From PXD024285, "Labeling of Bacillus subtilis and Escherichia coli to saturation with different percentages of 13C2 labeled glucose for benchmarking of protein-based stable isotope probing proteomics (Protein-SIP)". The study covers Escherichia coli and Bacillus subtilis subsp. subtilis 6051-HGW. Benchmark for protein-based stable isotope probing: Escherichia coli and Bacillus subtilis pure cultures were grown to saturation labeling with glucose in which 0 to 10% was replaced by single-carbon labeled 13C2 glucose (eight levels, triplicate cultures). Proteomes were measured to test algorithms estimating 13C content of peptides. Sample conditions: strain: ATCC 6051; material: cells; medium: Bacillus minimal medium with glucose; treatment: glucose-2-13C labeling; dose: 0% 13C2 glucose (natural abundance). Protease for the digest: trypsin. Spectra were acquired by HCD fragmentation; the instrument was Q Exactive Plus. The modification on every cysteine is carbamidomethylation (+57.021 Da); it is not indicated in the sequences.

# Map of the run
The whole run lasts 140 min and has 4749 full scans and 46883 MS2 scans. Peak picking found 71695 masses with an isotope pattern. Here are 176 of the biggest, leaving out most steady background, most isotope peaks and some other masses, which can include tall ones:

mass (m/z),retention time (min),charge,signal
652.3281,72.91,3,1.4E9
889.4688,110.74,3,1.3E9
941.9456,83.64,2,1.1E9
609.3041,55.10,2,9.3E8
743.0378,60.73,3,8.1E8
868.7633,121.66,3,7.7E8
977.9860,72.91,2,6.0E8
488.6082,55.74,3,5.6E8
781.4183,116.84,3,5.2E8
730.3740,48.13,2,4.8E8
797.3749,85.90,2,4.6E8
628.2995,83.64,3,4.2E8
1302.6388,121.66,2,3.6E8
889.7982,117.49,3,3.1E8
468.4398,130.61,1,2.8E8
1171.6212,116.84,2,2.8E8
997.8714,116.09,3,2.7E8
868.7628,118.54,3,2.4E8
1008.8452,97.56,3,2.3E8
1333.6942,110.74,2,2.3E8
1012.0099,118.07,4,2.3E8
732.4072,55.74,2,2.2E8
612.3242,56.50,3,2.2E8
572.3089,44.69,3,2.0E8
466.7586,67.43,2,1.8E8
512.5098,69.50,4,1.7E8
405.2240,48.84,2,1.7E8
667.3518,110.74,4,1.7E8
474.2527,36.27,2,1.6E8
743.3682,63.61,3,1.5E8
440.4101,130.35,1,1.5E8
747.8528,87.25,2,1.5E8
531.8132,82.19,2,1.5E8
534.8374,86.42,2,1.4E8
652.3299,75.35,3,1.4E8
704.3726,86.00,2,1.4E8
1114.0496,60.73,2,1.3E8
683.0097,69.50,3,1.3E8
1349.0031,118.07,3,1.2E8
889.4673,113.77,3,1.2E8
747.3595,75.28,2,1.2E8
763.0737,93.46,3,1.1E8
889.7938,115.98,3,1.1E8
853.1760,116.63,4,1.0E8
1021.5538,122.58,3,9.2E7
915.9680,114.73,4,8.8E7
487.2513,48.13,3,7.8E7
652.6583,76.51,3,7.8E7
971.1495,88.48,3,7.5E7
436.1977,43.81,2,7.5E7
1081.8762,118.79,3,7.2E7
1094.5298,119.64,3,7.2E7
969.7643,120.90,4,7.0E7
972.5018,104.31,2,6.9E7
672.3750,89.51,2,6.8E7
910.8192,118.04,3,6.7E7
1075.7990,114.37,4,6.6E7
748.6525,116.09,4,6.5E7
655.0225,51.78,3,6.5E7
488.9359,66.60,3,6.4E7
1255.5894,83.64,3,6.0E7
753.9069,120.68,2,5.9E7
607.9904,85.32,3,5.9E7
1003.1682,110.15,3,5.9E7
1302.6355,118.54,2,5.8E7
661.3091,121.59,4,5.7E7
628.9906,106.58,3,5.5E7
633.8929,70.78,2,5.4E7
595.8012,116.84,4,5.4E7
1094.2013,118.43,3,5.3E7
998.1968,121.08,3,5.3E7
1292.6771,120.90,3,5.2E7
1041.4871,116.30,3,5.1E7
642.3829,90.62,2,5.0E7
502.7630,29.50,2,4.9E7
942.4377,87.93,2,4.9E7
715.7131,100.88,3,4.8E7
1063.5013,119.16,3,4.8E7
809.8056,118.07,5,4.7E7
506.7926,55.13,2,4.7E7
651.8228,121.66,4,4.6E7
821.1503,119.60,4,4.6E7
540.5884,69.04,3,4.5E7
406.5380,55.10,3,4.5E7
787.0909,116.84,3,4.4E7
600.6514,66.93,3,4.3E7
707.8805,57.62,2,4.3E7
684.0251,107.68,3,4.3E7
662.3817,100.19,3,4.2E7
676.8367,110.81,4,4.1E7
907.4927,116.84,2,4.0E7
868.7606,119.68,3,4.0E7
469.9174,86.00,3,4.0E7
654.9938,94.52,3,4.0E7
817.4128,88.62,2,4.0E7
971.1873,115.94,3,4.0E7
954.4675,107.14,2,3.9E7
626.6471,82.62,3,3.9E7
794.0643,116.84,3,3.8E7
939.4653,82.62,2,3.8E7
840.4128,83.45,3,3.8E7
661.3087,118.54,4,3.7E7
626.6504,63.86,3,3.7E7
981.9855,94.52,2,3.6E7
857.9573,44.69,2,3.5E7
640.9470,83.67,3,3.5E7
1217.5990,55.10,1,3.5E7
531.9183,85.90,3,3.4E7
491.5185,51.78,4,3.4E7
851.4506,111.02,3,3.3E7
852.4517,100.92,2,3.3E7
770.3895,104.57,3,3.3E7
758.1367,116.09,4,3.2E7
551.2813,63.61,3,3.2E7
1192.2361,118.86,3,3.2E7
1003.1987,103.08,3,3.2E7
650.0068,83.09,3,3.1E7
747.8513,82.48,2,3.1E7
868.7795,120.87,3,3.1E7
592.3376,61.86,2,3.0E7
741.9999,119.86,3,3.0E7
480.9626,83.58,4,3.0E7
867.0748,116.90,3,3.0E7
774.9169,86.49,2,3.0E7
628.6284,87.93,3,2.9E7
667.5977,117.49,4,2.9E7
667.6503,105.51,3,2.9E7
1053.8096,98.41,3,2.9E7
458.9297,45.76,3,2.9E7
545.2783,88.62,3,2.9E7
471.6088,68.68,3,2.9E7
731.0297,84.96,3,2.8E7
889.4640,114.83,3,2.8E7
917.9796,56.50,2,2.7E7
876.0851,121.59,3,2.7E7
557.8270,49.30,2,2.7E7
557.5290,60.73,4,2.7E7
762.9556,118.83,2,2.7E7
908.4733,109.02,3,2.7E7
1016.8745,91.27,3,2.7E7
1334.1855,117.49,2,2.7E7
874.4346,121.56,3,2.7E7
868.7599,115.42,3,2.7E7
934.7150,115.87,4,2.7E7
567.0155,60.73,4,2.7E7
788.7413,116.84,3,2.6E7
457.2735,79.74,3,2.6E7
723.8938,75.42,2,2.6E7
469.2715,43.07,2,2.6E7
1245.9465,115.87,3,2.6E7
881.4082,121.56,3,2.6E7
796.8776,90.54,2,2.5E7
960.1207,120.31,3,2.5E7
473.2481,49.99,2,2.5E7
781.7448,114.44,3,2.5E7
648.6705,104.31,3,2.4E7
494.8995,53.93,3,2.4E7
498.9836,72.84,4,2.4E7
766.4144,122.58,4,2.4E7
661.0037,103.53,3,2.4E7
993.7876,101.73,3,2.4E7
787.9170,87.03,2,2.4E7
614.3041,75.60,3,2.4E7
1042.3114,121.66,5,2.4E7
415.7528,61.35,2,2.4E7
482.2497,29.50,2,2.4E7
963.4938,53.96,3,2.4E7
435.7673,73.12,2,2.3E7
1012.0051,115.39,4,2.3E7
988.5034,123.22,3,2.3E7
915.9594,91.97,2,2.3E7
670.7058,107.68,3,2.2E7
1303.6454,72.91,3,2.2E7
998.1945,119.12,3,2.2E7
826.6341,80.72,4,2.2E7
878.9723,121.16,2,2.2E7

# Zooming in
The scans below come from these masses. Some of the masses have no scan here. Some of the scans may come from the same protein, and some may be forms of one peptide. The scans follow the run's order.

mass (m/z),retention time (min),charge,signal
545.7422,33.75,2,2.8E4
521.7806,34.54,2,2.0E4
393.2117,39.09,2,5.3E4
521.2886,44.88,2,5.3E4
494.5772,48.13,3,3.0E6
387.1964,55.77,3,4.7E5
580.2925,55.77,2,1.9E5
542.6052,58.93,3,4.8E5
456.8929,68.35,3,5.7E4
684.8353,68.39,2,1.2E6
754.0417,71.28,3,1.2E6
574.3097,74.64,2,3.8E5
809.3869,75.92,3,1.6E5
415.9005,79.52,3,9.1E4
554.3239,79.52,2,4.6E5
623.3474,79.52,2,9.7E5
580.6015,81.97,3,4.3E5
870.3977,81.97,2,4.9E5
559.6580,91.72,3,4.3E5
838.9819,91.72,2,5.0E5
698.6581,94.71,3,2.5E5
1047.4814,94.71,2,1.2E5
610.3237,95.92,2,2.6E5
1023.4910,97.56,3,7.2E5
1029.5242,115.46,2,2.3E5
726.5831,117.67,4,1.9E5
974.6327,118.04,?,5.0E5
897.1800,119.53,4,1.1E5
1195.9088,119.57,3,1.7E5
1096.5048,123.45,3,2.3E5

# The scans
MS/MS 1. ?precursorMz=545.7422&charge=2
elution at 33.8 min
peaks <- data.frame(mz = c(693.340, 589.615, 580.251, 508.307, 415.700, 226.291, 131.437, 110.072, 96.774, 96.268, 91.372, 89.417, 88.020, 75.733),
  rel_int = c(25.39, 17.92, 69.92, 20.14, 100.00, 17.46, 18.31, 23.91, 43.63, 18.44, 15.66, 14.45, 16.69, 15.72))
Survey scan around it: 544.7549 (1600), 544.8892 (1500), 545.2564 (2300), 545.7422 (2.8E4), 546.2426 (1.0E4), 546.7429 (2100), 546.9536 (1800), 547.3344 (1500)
Ranking:
1. MEHICGTSR (prob. 0.90)
Source protein: Putative HMP/thiamine-binding protein YkoF (ykoF, O34911)
Fragment assignments: imm. H (110.07) | y7++ (415.70) | y5 (580.25) | y6 (693.34)

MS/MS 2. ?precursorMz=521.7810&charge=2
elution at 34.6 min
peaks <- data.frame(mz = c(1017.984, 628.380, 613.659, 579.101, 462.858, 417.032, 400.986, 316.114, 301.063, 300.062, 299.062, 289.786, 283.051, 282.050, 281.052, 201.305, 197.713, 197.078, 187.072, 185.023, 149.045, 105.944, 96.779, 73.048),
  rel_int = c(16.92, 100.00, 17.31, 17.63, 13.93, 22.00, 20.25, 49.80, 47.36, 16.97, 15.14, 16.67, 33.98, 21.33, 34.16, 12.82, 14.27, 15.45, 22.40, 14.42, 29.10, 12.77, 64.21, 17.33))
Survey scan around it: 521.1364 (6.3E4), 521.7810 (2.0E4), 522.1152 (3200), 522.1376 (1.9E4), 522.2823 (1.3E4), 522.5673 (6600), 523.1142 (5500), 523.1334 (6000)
Ranking:
1. ADEVPVREK (prob. 0.90)
Source protein: DNA-directed RNA polymerase subunit epsilon (rpoY, O31718)
Fragment assignments: b2 (187.07) | b3 (316.11) | y5 (628.38)

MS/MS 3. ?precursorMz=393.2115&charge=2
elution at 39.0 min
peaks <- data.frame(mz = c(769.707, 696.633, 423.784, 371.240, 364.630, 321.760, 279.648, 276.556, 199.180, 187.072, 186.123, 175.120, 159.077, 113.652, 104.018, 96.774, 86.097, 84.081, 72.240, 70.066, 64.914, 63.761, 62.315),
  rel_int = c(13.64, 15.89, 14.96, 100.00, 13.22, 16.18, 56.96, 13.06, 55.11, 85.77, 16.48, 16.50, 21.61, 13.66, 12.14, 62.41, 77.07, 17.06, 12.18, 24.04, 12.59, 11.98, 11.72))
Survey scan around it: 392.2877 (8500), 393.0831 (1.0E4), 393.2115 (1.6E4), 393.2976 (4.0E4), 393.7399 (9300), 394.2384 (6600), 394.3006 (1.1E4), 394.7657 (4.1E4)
Ranking:
1. ADEVPVR (prob. 0.80)
Source protein: DNA-directed RNA polymerase subunit epsilon (rpoY, O31718), if the peptide is right
Fragment assignments: imm. P (70.07) | a2 (159.08) | y1 (175.12) | b2 (187.07) | y3 (371.24)

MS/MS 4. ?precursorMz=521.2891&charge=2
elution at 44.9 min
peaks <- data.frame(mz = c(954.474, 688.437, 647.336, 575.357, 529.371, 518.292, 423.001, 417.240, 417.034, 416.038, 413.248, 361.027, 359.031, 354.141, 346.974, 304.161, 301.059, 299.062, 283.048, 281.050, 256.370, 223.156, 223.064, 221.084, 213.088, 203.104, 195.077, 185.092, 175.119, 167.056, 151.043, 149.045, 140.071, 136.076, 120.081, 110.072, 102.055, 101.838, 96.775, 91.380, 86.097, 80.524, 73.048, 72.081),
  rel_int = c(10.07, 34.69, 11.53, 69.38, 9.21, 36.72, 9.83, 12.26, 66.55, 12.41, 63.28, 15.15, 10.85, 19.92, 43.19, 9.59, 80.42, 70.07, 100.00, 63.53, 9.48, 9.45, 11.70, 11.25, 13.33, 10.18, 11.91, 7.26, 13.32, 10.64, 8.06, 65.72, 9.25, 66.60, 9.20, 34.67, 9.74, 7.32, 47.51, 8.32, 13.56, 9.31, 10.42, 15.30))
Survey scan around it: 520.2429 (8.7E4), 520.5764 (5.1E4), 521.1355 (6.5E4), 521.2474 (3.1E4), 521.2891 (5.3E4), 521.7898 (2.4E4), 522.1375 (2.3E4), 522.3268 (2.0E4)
Ranking:
1. TDHISTVLR (prob. 0.98)
Source protein: Putative HMP/thiamine-binding protein YkoF (ykoF, O34911)
Fragment assignments: imm. V (72.08) | imm. L/I (86.10) | imm. H (110.07) | y1 (175.12) | b3 (354.14) | y7++ (413.25) | y5 (575.36) | y6 (688.44)

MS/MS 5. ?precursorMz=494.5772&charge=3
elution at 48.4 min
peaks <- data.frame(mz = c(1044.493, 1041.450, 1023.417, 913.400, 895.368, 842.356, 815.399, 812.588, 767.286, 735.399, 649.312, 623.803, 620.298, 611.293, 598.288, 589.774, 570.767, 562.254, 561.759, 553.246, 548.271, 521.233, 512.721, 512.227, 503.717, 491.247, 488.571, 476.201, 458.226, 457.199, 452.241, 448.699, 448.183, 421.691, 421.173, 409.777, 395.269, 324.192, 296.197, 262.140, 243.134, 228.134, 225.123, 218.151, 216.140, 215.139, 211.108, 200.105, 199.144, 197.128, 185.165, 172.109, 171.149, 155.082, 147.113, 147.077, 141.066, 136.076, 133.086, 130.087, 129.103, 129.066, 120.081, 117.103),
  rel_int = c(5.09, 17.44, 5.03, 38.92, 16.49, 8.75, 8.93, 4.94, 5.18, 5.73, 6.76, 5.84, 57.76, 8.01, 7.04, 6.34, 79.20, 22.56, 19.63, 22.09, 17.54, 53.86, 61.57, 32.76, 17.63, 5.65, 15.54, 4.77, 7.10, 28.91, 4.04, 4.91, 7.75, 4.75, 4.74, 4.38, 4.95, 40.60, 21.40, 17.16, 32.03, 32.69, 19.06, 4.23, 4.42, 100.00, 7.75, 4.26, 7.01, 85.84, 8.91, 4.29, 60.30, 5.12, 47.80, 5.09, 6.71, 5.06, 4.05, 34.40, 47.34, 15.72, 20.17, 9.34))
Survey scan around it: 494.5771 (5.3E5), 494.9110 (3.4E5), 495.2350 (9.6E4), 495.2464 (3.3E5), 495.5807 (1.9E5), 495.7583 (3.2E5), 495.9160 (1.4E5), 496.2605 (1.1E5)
Ranking: no peptide assigned

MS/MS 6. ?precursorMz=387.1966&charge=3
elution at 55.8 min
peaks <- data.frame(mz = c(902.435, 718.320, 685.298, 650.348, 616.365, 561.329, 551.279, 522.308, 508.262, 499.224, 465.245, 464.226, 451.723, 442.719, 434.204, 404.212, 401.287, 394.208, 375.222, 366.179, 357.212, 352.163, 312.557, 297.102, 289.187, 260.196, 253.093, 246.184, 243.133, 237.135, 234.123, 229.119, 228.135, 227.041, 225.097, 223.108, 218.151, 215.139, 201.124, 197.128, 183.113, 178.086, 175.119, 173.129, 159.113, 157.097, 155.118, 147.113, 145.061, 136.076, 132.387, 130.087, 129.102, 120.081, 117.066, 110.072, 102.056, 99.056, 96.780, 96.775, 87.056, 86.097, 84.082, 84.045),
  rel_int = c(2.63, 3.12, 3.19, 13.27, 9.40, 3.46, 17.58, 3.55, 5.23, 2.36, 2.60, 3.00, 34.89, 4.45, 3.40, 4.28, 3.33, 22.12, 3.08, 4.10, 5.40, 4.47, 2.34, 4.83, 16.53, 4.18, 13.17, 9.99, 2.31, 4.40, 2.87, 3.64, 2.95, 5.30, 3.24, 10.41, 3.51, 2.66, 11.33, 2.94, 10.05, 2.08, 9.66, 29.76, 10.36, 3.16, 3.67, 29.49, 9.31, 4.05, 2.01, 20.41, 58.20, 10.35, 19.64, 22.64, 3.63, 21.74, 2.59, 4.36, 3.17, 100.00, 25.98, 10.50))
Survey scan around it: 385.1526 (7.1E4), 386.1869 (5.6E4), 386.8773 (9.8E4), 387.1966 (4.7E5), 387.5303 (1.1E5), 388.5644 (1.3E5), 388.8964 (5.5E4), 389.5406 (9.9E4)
Ranking:
1. GSIDHVFDAAK (prob. 0.99)
Source protein: Putative HMP/thiamine-binding protein YkoF (ykoF, O34911)
Fragment assignments: imm. K-NH3 (84.08) | imm. L/I (86.10) | imm. H (110.07) | a2 (117.07) | imm. F (120.08) | y1-H2O (129.10) | y1-NH3 (130.09) | b2 (145.06) | y1 (147.11) | y2-NH3 (201.12) | y2 (218.15) | int DH-CO (225.10) | int ID (229.12) | int HV (237.14) | int DH (253.09) | y3 (289.19) | int DHV (352.16) | int IDH (366.18) | y7++ (394.21) | y4 (404.21) | y8-H2O++ (442.72) | y8++ (451.72) | int IDHV (465.25) | y9++ (508.26) | y5 (551.28) | y6 (650.35) | y8 (902.44)

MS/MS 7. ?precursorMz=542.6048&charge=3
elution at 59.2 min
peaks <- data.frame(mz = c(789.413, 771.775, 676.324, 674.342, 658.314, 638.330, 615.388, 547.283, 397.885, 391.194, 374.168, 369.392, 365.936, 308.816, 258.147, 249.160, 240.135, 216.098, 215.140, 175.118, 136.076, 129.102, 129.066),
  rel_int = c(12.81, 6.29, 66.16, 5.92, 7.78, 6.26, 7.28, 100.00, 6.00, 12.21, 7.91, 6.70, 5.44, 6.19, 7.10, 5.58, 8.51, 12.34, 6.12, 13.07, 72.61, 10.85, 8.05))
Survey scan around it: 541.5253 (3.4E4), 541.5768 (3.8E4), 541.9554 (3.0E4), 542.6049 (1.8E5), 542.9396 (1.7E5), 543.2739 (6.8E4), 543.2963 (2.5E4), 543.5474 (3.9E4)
Ranking:
1. EKTDSLYIEGVSER (prob. 0.99)
Source protein: DNA-directed RNA polymerase subunit epsilon (rpoY, O31718)
Fragment assignments: imm. Y (136.08) | y1 (175.12) | b2-H2O (240.14) | b2 (258.15) | y3-NH3 (374.17) | y3 (391.19) | y5 (547.28) | y6-H2O (658.31) | b6 (674.34) | y6 (676.32) | y7 (789.41)

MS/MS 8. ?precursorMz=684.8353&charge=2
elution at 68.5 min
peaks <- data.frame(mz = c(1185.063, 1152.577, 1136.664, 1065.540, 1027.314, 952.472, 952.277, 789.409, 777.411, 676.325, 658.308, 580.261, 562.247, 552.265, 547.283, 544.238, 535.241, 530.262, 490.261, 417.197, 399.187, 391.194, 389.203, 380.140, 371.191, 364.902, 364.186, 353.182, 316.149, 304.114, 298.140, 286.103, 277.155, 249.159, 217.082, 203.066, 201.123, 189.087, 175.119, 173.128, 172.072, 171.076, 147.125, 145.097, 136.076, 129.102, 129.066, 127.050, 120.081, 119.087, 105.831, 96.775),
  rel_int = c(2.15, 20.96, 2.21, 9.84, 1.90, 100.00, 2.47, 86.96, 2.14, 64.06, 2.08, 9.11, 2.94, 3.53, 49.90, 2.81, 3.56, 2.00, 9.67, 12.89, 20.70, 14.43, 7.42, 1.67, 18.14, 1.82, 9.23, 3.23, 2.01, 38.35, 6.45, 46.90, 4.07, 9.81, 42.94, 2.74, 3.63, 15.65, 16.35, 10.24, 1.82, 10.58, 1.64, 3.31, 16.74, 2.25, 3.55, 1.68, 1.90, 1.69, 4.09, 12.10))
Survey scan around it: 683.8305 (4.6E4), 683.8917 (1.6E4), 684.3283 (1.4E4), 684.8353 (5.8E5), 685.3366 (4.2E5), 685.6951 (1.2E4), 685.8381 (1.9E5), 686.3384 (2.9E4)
Relative to scan 7, the neutral mass is about 257.14 Da lighter. Shared peaks include that scan's y1, y3, y5, y6 and y7. Shifted by that mass: scan 7's b6 to 417.20 (b4 here).
Ranking:
1. TDSLYIEGVSER (prob. 0.99)
Source protein: DNA-directed RNA polymerase subunit epsilon (rpoY, O31718)
Fragment assignments: imm. Y (136.08) | int SL-CO (173.13) | y1 (175.12) | a2 (189.09) | int SL (201.12) | int DS (203.07) | b2 (217.08) | int LY-CO (249.16) | int LY (277.16) | b3-H2O (286.10) | int DSL-H2O (298.14) | b3 (304.11) | int DSL (316.15) | int SLY (364.19) | a4 (389.20) | y3 (391.19) | b4-H2O (399.19) | b4 (417.20) | y4 (490.26) | y5 (547.28) | a5 (552.27) | b5-H2O (562.25) | b5 (580.26) | y6-H2O (658.31) | y6 (676.33) | y7 (789.41) | y8 (952.47)

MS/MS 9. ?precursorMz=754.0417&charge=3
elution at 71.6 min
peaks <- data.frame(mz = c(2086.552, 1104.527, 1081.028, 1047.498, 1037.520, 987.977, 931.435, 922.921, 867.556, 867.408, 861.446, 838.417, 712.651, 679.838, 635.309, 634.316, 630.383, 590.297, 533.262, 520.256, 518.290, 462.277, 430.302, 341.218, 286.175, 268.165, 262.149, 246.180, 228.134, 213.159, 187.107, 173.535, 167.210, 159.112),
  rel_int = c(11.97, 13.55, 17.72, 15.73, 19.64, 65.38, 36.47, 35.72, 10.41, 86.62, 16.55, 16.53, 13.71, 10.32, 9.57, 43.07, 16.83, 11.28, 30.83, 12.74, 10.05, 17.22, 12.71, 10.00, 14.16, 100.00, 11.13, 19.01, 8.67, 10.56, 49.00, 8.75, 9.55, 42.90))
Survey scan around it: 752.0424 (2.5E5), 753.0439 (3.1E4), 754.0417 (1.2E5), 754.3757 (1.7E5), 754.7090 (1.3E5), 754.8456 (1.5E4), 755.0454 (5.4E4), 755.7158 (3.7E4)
Ranking:
1. VSVLQNCEEDKNDVAEALVK (prob. 0.90)
Source protein: Probable RNA-binding protein YqeI (yqeI, P54454)
Fragment assignments: a2 (159.11) | b2 (187.11) | int VL (213.16) | y2 (246.18) | b3-H2O (268.17) | b3 (286.18) | int VLQ (341.22) | y4 (430.30) | y6 (630.38) | y15++ (867.41) | y16-NH3++ (922.92) | y16++ (931.44) | y17++ (987.98) | y18++ (1037.52) | y19++ (1081.03)

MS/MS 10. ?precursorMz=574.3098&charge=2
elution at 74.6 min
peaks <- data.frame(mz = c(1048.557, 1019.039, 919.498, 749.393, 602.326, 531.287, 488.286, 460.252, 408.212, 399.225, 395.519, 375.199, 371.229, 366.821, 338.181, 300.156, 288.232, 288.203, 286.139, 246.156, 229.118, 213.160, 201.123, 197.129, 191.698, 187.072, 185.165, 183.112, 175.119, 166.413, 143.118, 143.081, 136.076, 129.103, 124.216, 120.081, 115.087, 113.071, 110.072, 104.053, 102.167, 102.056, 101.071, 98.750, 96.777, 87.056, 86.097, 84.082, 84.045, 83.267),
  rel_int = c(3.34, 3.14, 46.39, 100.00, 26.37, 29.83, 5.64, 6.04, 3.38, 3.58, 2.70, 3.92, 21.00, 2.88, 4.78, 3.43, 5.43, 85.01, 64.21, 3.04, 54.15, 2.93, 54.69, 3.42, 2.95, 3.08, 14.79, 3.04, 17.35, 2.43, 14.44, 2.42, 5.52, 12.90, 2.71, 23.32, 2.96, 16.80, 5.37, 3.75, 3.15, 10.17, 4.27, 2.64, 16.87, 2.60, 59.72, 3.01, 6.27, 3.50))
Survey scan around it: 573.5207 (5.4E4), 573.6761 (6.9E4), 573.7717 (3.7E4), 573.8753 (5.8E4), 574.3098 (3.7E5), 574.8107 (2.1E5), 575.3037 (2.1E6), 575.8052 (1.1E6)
Ranking:
1. VEGIFAAGDIR (prob. 0.99)
Source protein: Thioredoxin reductase (trxB, P80880)
Fragment assignments: imm. E-H2O (84.05) | imm. L/I (86.10) | imm. E (102.06) | int AA-CO (115.09) | imm. F (120.08) | int AA (143.08) | y1 (175.12) | int EG (187.07) | a2 (201.12) | b2 (229.12) | b3 (286.14) | y2 (288.20) | int EGI (300.16) | a4 (371.23) | y7++ (375.20) | b4 (399.23) | y4 (460.25) | y5 (531.29) | y6 (602.33) | y7 (749.39) | y9 (919.50)

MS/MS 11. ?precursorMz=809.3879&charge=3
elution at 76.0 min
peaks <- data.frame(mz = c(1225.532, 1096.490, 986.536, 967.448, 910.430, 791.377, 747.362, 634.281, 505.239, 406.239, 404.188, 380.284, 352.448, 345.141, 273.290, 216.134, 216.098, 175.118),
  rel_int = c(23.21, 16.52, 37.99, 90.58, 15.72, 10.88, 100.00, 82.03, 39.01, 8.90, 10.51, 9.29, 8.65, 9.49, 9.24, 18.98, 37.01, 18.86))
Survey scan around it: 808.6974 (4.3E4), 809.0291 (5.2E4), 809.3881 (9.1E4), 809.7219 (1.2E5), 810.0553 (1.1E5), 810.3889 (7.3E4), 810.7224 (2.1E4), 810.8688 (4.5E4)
Ranking:
1. SKPFENLGITNEEGYIETNDR (prob. 0.99)
Source protein: Thioredoxin reductase (trxB, P80880)
Fragment assignments: y1 (175.12) | int TN (216.10) | b2 (216.13) | int TNE (345.14) | y3 (404.19) | y4 (505.24) | y5 (634.28) | y6 (747.36) | y7 (910.43) | y8 (967.45) | b9 (986.54) | y9 (1096.49) | y10 (1225.53)

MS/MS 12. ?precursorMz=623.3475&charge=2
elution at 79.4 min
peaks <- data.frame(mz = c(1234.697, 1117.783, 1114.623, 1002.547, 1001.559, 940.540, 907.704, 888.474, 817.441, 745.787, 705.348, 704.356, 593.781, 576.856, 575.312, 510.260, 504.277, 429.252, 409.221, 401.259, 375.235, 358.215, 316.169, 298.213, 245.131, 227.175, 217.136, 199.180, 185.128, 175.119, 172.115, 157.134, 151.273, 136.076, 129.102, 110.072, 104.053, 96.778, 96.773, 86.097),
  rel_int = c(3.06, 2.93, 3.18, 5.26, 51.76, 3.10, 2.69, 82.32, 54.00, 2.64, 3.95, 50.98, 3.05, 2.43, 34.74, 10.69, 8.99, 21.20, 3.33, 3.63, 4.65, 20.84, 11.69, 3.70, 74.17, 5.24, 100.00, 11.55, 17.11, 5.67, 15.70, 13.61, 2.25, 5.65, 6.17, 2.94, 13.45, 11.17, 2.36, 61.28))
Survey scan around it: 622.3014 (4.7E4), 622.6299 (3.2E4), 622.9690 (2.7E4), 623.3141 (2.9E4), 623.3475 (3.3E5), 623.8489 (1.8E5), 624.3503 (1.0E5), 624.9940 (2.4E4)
Ranking:
1. MLIAIEAETVR (prob. 0.99)
Source protein: Uncharacterized protein YxiG (yxiG, P42299)
Fragment assignments: imm. L/I (86.10) | imm. M (104.05) | int IA-CO (157.13) | y1 (175.12) | int IA (185.13) | int LI-CO (199.18) | a2 (217.14) | int LI (227.18) | b2 (245.13) | int LIA (298.21) | b3 (358.22) | y3 (375.24) | a4 (401.26) | y7++ (409.22) | b4 (429.25) | y4 (504.28) | y5 (575.31) | y6 (704.36) | y7 (817.44) | y8 (888.47) | y9 (1001.56)

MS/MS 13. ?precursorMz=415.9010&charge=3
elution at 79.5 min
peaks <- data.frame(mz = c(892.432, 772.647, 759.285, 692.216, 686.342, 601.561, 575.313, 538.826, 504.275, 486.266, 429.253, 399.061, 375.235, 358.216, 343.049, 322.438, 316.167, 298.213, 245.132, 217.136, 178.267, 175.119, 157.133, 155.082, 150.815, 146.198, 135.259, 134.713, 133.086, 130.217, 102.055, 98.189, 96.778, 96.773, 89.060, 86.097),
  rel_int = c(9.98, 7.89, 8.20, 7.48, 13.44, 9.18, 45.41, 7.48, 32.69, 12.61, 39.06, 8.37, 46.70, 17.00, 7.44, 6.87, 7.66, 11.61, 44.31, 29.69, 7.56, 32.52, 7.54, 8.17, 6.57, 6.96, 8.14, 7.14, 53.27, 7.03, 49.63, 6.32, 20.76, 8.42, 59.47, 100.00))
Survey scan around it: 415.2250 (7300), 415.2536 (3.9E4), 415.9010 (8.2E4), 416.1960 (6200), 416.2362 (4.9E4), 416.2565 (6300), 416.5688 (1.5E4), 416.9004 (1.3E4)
Same neutral mass as scan 12, at another charge and at about the same time. Shared peaks include that scan's b2, b3, b4, y1, y3, y4 and y5.
Ranking:
1. MLIAIEAETVR (prob. 0.99)
Source protein: Uncharacterized protein YxiG (yxiG, P42299)
Fragment assignments: imm. L/I (86.10) | imm. E (102.06) | y1 (175.12) | a2 (217.14) | b2 (245.13) | int LIA (298.21) | b3 (358.22) | y3 (375.24) | b4 (429.25) | y4-H2O (486.27) | y4 (504.28) | y5 (575.31) | y6-H2O (686.34)

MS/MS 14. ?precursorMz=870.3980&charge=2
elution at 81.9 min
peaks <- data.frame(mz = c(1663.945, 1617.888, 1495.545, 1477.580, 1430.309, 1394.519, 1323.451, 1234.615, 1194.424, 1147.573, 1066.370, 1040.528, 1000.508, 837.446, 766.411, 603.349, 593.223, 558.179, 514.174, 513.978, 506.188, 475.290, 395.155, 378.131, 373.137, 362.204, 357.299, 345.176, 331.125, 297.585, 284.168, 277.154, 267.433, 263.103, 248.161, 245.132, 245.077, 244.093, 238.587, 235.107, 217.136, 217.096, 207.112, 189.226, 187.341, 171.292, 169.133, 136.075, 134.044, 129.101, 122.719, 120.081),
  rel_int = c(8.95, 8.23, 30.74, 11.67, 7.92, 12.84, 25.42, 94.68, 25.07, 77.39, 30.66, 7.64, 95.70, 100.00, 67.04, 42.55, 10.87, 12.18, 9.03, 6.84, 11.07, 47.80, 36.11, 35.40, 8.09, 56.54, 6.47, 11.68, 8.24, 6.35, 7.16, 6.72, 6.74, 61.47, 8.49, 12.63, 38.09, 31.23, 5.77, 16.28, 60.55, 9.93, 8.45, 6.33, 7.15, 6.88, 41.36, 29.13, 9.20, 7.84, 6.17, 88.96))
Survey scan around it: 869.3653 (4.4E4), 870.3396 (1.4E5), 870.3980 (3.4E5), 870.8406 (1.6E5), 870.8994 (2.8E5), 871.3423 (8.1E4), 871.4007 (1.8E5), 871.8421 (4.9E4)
Ranking:
1. FDDQSFYAYQLNTK (prob. 0.99)
Source protein: Uncharacterized protein YxiG (yxiG, P42299)
Fragment assignments: imm. F (120.08) | y1-H2O (129.10) | imm. Y (136.08) | a2 (235.11) | int DQ (244.09) | y2 (248.16) | b2 (263.10) | int DQS (331.13) | y3-NH3 (345.18) | y3 (362.20) | b3 (378.13) | y4 (475.29) | b4 (506.19) | b5 (593.22) | y5 (603.35) | y6 (766.41) | y7 (837.45) | y8 (1000.51) | y9 (1147.57) | y10 (1234.62)

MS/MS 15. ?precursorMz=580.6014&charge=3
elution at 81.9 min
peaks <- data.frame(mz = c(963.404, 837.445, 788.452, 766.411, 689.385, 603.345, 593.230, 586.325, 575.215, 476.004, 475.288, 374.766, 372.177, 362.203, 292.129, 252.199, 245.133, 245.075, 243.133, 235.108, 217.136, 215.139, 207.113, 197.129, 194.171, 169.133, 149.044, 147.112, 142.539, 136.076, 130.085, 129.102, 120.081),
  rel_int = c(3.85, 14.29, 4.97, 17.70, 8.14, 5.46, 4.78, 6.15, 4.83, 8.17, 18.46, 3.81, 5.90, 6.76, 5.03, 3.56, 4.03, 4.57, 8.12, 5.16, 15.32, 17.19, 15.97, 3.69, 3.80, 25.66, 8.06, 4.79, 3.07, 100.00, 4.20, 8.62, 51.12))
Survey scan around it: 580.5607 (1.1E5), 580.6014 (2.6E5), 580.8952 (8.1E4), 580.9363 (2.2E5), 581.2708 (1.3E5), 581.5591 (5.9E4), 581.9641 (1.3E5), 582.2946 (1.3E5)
Same neutral mass as scan 14, at another charge and at about the same time. The peaks in common include scan 14's y3, y4, y5, y6 and y7.
Ranking:
1. FDDQSFYAYQLNTK (prob. 0.99)
Source protein: Uncharacterized protein YxiG (yxiG, P42299)
Fragment assignments: imm. F (120.08) | y1-H2O (129.10) | y1-NH3 (130.09) | imm. Y (136.08) | y1 (147.11) | a2 (235.11) | int YQ (292.13) | y3 (362.20) | y4 (475.29) | b5-H2O (575.22) | y5-NH3 (586.33) | y5 (603.35) | y6 (766.41) | y7 (837.45)

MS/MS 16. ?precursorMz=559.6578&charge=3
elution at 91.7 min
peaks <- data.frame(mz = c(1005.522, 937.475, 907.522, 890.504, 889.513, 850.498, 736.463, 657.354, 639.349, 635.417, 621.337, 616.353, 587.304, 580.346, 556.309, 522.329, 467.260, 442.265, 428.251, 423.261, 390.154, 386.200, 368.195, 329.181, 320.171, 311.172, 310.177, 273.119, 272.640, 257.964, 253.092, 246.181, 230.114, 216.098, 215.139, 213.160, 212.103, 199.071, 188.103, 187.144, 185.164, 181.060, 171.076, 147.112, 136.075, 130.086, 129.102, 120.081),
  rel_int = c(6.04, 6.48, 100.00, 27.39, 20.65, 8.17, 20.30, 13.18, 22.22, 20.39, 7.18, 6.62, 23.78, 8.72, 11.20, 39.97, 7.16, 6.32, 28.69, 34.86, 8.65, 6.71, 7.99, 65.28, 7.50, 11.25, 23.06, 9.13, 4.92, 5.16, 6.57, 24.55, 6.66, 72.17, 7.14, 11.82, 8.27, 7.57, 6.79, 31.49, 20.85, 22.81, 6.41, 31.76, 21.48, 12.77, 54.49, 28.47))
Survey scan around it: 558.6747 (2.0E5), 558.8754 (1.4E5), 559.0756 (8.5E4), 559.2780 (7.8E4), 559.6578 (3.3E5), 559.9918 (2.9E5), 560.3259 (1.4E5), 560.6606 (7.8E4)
Ranking:
1. SQLVQTIGNTIVLYK (prob. 0.99)
Source protein: Probable RNA-binding protein YqeI (yqeI, P54454)
Fragment assignments: y1-H2O (129.10) | y1-NH3 (130.09) | imm. Y (136.08) | y1 (147.11) | int LV-CO (185.16) | int TI-CO (187.14) | a2 (188.10) | b2-NH3 (199.07) | int QT-H2O (212.10) | int LV (213.16) | int TI (215.14) | b2 (216.10) | int QT (230.11) | int GNT (273.12) | y2 (310.18) | b3-H2O (311.17) | b3 (329.18) | y3 (423.26) | b4 (428.25) | int LVQT (442.27) | y4 (522.33) | b5 (556.31) | y11-H2O++ (616.35) | y5 (635.42) | b6-H2O (639.35) | b6 (657.35) | y6 (736.46) | y7 (850.50) | y8-H2O (889.51) | y8-NH3 (890.50) | y8 (907.52)

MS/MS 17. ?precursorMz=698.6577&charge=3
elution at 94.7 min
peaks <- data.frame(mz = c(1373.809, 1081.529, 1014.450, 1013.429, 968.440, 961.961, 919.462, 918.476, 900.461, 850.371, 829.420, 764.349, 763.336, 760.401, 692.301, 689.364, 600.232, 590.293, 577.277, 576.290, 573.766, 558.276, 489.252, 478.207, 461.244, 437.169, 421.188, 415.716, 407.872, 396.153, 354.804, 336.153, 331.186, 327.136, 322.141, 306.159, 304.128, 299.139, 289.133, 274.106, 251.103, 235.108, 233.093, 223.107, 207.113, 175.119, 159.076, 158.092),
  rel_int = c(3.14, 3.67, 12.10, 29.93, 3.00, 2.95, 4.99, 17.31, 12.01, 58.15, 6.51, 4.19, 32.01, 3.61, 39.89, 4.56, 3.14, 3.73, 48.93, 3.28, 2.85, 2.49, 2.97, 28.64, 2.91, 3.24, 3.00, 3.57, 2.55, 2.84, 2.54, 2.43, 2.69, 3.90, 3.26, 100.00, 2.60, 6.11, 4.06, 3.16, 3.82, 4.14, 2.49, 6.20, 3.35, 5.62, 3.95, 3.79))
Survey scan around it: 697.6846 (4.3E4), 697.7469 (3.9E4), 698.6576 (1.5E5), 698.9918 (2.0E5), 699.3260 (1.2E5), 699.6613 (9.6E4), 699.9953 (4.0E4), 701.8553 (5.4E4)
Ranking:
1. ISFQNVASAYYSADVGDMR (prob. 0.99)
Source protein: Uncharacterized protein YxiG (yxiG, P42299)
Fragment assignments: y1-NH3 (158.09) | int AS (159.08) | y1 (175.12) | int SF-CO (207.11) | int YS-CO (223.11) | int YS-H2O (233.09) | int SF (235.11) | int YS (251.10) | y2-NH3 (289.13) | int YY-CO (299.14) | int SAY-H2O (304.13) | y2 (306.16) | int SAY (322.14) | int YY (327.14) | y3 (421.19) | int YSAD (437.17) | y4 (478.21) | y5 (577.28) | b5 (590.29) | b6 (689.36) | y6 (692.30) | b7 (760.40) | y7 (763.34) | b8-H2O (829.42) | y8 (850.37) | b9-H2O (900.46) | b9 (918.48) | y9 (1013.43) | b10 (1081.53)

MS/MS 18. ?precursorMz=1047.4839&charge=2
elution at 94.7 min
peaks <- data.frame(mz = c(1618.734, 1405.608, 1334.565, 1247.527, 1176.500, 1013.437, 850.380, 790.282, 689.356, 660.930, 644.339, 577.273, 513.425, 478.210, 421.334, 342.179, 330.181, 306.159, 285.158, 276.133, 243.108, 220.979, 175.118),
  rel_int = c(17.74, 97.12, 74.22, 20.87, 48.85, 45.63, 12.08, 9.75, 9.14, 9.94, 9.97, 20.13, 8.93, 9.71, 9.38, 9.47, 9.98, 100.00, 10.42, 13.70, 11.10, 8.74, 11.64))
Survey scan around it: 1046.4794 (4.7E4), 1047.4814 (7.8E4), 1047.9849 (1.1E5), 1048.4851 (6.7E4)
The same neutral mass as scan 17, at another charge and at about the same time. The peaks in common include scan 17's b6, y1, y2, y4, y5, y8 and y9.
Ranking:
1. ISFQNVASAYYSADVGDMR (prob. 0.99)
Source protein: Uncharacterized protein YxiG (yxiG, P42299)
Fragment assignments: y1 (175.12) | int QN (243.11) | int FQ (276.13) | int NVA (285.16) | y2 (306.16) | b3-H2O (330.18) | int QNV (342.18) | y4 (478.21) | y5 (577.27) | b6 (689.36) | y8 (850.38) | y9 (1013.44) | y10 (1176.50) | y11 (1247.53) | y12 (1334.57) | y13 (1405.61) | y15 (1618.73)

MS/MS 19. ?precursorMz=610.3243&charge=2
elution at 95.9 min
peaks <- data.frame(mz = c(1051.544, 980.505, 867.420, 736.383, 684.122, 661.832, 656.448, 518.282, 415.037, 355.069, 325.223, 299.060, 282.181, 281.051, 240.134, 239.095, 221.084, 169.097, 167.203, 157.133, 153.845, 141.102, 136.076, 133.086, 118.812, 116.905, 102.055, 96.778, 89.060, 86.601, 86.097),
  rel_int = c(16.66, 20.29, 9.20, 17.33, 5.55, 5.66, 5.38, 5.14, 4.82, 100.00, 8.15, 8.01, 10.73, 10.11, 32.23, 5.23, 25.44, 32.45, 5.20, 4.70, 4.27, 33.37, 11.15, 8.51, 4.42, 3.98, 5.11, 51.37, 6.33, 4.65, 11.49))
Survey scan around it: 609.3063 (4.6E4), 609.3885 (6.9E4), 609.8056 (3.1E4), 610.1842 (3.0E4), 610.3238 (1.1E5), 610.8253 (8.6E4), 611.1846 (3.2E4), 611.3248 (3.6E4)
Ranking:
1. APALMAFLEEK (prob. 0.99)
Source protein: Uncharacterized protein YjjA (yjjA, O34394)
Fragment assignments: imm. L/I (86.10) | imm. E (102.06) | a2 (141.10) | b2 (169.10) | b3 (240.13) | int PAL (282.18) | y4 (518.28) | y6 (736.38) | y7 (867.42) | y8 (980.51) | y9 (1051.54)

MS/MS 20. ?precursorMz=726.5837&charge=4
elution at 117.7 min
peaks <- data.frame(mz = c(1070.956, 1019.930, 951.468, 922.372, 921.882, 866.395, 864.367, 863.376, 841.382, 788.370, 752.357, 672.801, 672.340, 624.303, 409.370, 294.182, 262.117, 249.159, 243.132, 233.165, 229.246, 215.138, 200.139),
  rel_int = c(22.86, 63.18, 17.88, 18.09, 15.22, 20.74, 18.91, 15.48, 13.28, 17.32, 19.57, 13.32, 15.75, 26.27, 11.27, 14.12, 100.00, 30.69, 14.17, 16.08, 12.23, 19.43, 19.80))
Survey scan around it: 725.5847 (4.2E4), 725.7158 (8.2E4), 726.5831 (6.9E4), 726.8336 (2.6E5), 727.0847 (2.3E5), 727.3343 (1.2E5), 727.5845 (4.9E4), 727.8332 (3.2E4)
Ranking:
1. FNIEFITPVDGAFLEYEQQSENFK plus a potassium ion in place of a proton (+37.956 Da), site not determined (prob. 0.40)
Source protein: DNA-directed RNA polymerase subunit epsilon (rpoY, O31718), if the peptide is right
Fragment assignments: int IT (215.14) | int IE (243.13) | b2 (262.12) | y2 (294.18) | y5 (624.30) | y6 (752.36) | y14++ (864.37) | y15++ (921.88) | y17++ (1019.93)

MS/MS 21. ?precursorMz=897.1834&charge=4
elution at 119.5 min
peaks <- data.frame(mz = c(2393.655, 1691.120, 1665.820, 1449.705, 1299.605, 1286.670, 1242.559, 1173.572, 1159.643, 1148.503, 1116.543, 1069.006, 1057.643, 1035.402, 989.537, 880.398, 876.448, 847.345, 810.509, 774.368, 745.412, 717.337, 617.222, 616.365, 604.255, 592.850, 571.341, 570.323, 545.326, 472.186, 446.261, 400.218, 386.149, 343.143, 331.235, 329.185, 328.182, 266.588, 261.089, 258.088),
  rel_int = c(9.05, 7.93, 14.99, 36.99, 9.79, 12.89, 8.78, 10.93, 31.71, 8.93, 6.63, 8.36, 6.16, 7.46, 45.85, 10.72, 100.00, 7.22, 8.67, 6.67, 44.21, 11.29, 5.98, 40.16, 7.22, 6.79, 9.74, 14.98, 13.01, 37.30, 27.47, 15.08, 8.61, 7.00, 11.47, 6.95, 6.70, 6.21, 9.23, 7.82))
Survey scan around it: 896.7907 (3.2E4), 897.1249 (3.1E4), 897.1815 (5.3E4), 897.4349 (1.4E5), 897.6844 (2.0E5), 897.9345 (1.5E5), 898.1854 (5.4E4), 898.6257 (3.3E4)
Ranking:
1. GLKAEAPCQFALYPMNEPDYMGLIMEAVDIAK (prob. 0.90)
Source protein: Putative HMP/thiamine-binding protein YkoF (ykoF, O34911)
Fragment assignments: int PC (258.09) | int ME (261.09) | y3 (331.24) | int PMN (343.14) | int PCQ (386.15) | int KAEA (400.22) | y4 (446.26) | int PMNE (472.19) | y5 (545.33) | b6 (570.32) | int PCQFA (604.26) | y6 (616.37) | int PCQFAL (717.34) | y7 (745.41) | y8 (876.45) | y9 (989.54) | y19++ (1069.01) | b20++ (1148.50) | y11 (1159.64) | b11 (1173.57) | b22++ (1242.56) | b12 (1286.67) | b13 (1449.71) | y15 (1665.82)

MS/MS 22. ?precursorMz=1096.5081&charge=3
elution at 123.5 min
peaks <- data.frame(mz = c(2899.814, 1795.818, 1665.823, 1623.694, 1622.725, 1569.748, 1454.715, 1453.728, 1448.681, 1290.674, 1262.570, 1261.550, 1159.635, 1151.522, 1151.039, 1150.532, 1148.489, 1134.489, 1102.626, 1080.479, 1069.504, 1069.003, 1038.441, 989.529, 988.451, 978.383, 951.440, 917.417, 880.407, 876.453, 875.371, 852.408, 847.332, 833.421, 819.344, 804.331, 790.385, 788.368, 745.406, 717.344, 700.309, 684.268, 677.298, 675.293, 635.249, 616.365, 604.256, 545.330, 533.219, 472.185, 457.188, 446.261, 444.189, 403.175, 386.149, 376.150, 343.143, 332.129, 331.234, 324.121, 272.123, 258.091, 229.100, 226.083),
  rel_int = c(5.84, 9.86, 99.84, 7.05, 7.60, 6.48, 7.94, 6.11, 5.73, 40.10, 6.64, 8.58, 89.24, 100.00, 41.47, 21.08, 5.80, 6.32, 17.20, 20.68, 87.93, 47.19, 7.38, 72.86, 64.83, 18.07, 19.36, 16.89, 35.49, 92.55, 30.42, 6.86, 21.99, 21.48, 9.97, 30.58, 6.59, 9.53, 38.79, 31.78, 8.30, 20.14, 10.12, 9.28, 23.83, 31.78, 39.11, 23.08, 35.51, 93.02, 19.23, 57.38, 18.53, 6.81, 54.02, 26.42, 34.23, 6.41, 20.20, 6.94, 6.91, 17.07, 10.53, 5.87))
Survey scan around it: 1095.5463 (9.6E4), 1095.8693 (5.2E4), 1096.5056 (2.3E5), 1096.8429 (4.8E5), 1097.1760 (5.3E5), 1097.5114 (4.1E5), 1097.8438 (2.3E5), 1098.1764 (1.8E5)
Against scan 21, this peptide measures about 298.20 Da lighter. Shared peaks include that scan's y5, y6, y7, y8, y9, y11, y15 and y19++. Shifted by that mass: scan 21's b6 to 272.12 (b3 here), b11 to 875.37 (b8 here), b12 to 988.45 (b9 here), b13 to 1151.52 (b10 here).
Ranking:
1. AEAPCQFALYPMNEPDYMGLIMEAVDIAK (prob. 0.99)
Source protein: Putative HMP/thiamine-binding protein YkoF (ykoF, O34911)
Fragment assignments: int PM (229.10) | int PC (258.09) | b3 (272.12) | y3 (331.23) | int MEA (332.13) | int PMN (343.14) | int PDY (376.15) | int PCQ (386.15) | y4 (446.26) | int APCQ (457.19) | int PMNE (472.19) | int PCQF (533.22) | y5 (545.33) | int PCQFA (604.26) | y6 (616.37) | int PDYMGL (677.30) | int PMNEPD (684.27) | y7 (745.41) | b7 (804.33) | y15++ (833.42) | b8 (875.37) | y8 (876.45) | b9 (988.45) | y9 (989.53) | y19++ (1069.00) | y19++ 13C (1069.50) | y10 (1102.63) | b10-NH3 (1134.49) | y20++ (1150.53) | y20++ 13C (1151.04) | b10 (1151.52) | y11 (1159.64) | y12 (1290.67) | y13 (1453.73) | b14 (1622.73) | y15 (1665.82)

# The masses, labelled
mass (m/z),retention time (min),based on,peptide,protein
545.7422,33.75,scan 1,MEHICGTSR,ykoF
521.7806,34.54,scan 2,ADEVPVREK,rpoY
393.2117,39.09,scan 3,ADEVPVR (uncertain),"rpoY, if the peptide is right"
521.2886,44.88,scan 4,TDHISTVLR,ykoF
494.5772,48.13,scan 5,unlabelled,-
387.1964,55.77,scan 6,GSIDHVFDAAK,ykoF
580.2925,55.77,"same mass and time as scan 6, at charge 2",GSIDHVFDAAK,ykoF
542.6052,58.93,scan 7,EKTDSLYIEGVSER,rpoY
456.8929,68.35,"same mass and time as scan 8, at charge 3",TDSLYIEGVSER,rpoY
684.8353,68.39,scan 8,TDSLYIEGVSER,rpoY
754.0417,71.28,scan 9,VSVLQNCEEDKNDVAEALVK,yqeI
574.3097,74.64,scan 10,VEGIFAAGDIR,trxB
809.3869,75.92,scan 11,SKPFENLGITNEEGYIETNDR,trxB
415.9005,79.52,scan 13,MLIAIEAETVR,yxiG
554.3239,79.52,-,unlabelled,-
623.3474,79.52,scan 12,MLIAIEAETVR,yxiG
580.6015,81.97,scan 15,FDDQSFYAYQLNTK,yxiG
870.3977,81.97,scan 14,FDDQSFYAYQLNTK,yxiG
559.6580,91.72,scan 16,SQLVQTIGNTIVLYK,yqeI
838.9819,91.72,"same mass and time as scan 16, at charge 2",SQLVQTIGNTIVLYK,yqeI
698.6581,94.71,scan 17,ISFQNVASAYYSADVGDMR,yxiG
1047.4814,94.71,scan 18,ISFQNVASAYYSADVGDMR,yxiG
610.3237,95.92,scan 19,APALMAFLEEK,yjjA
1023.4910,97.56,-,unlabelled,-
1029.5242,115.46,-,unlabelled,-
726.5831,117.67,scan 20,FNIEFITPVDGAFLEYEQQSENFK + a potassium ion in place of a proton (+37.956 Da) (site open) (only a guess),"rpoY, if the peptide is right"
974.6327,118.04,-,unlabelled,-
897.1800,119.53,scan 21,GLKAEAPCQFALYPMNEPDYMGLIMEAVDIAK,ykoF
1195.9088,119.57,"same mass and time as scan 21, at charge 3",GLKAEAPCQFALYPMNEPDYMGLIMEAVDIAK,ykoF
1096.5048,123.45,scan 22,AEAPCQFALYPMNEPDYMGLIMEAVDIAK,ykoF

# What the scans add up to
- Scans 1, 4, 6, 21 and 22: 5 peptides of Putative HMP/thiamine-binding protein YkoF (ykoF, O34911). These scans cover residues 1-9, 44-63 and 110-141 of its 200 residues.
- Scans 2, 7 and 8: 3 peptides of DNA-directed RNA polymerase subunit epsilon (rpoY, O31718). These scans cover residues 11-31 of its 69 residues. Scans 3 and 20 may belong here too.
- Scans 9 and 16: 2 peptides of Probable RNA-binding protein YqeI (yqeI, P54454). These scans cover residues 48-67 and 71-85 of its 96 residues.
- Scans 10 and 11: 2 peptides of Thioredoxin reductase (trxB, P80880). These scans cover residues 245-265 and 270-280 of its 316 residues.
- Scans 12, 13, 14, 15, 17 and 18: 3 peptides of Uncharacterized protein YxiG (yxiG, P42299). These scans cover residues 49-67 and 114-138 of its 138 residues.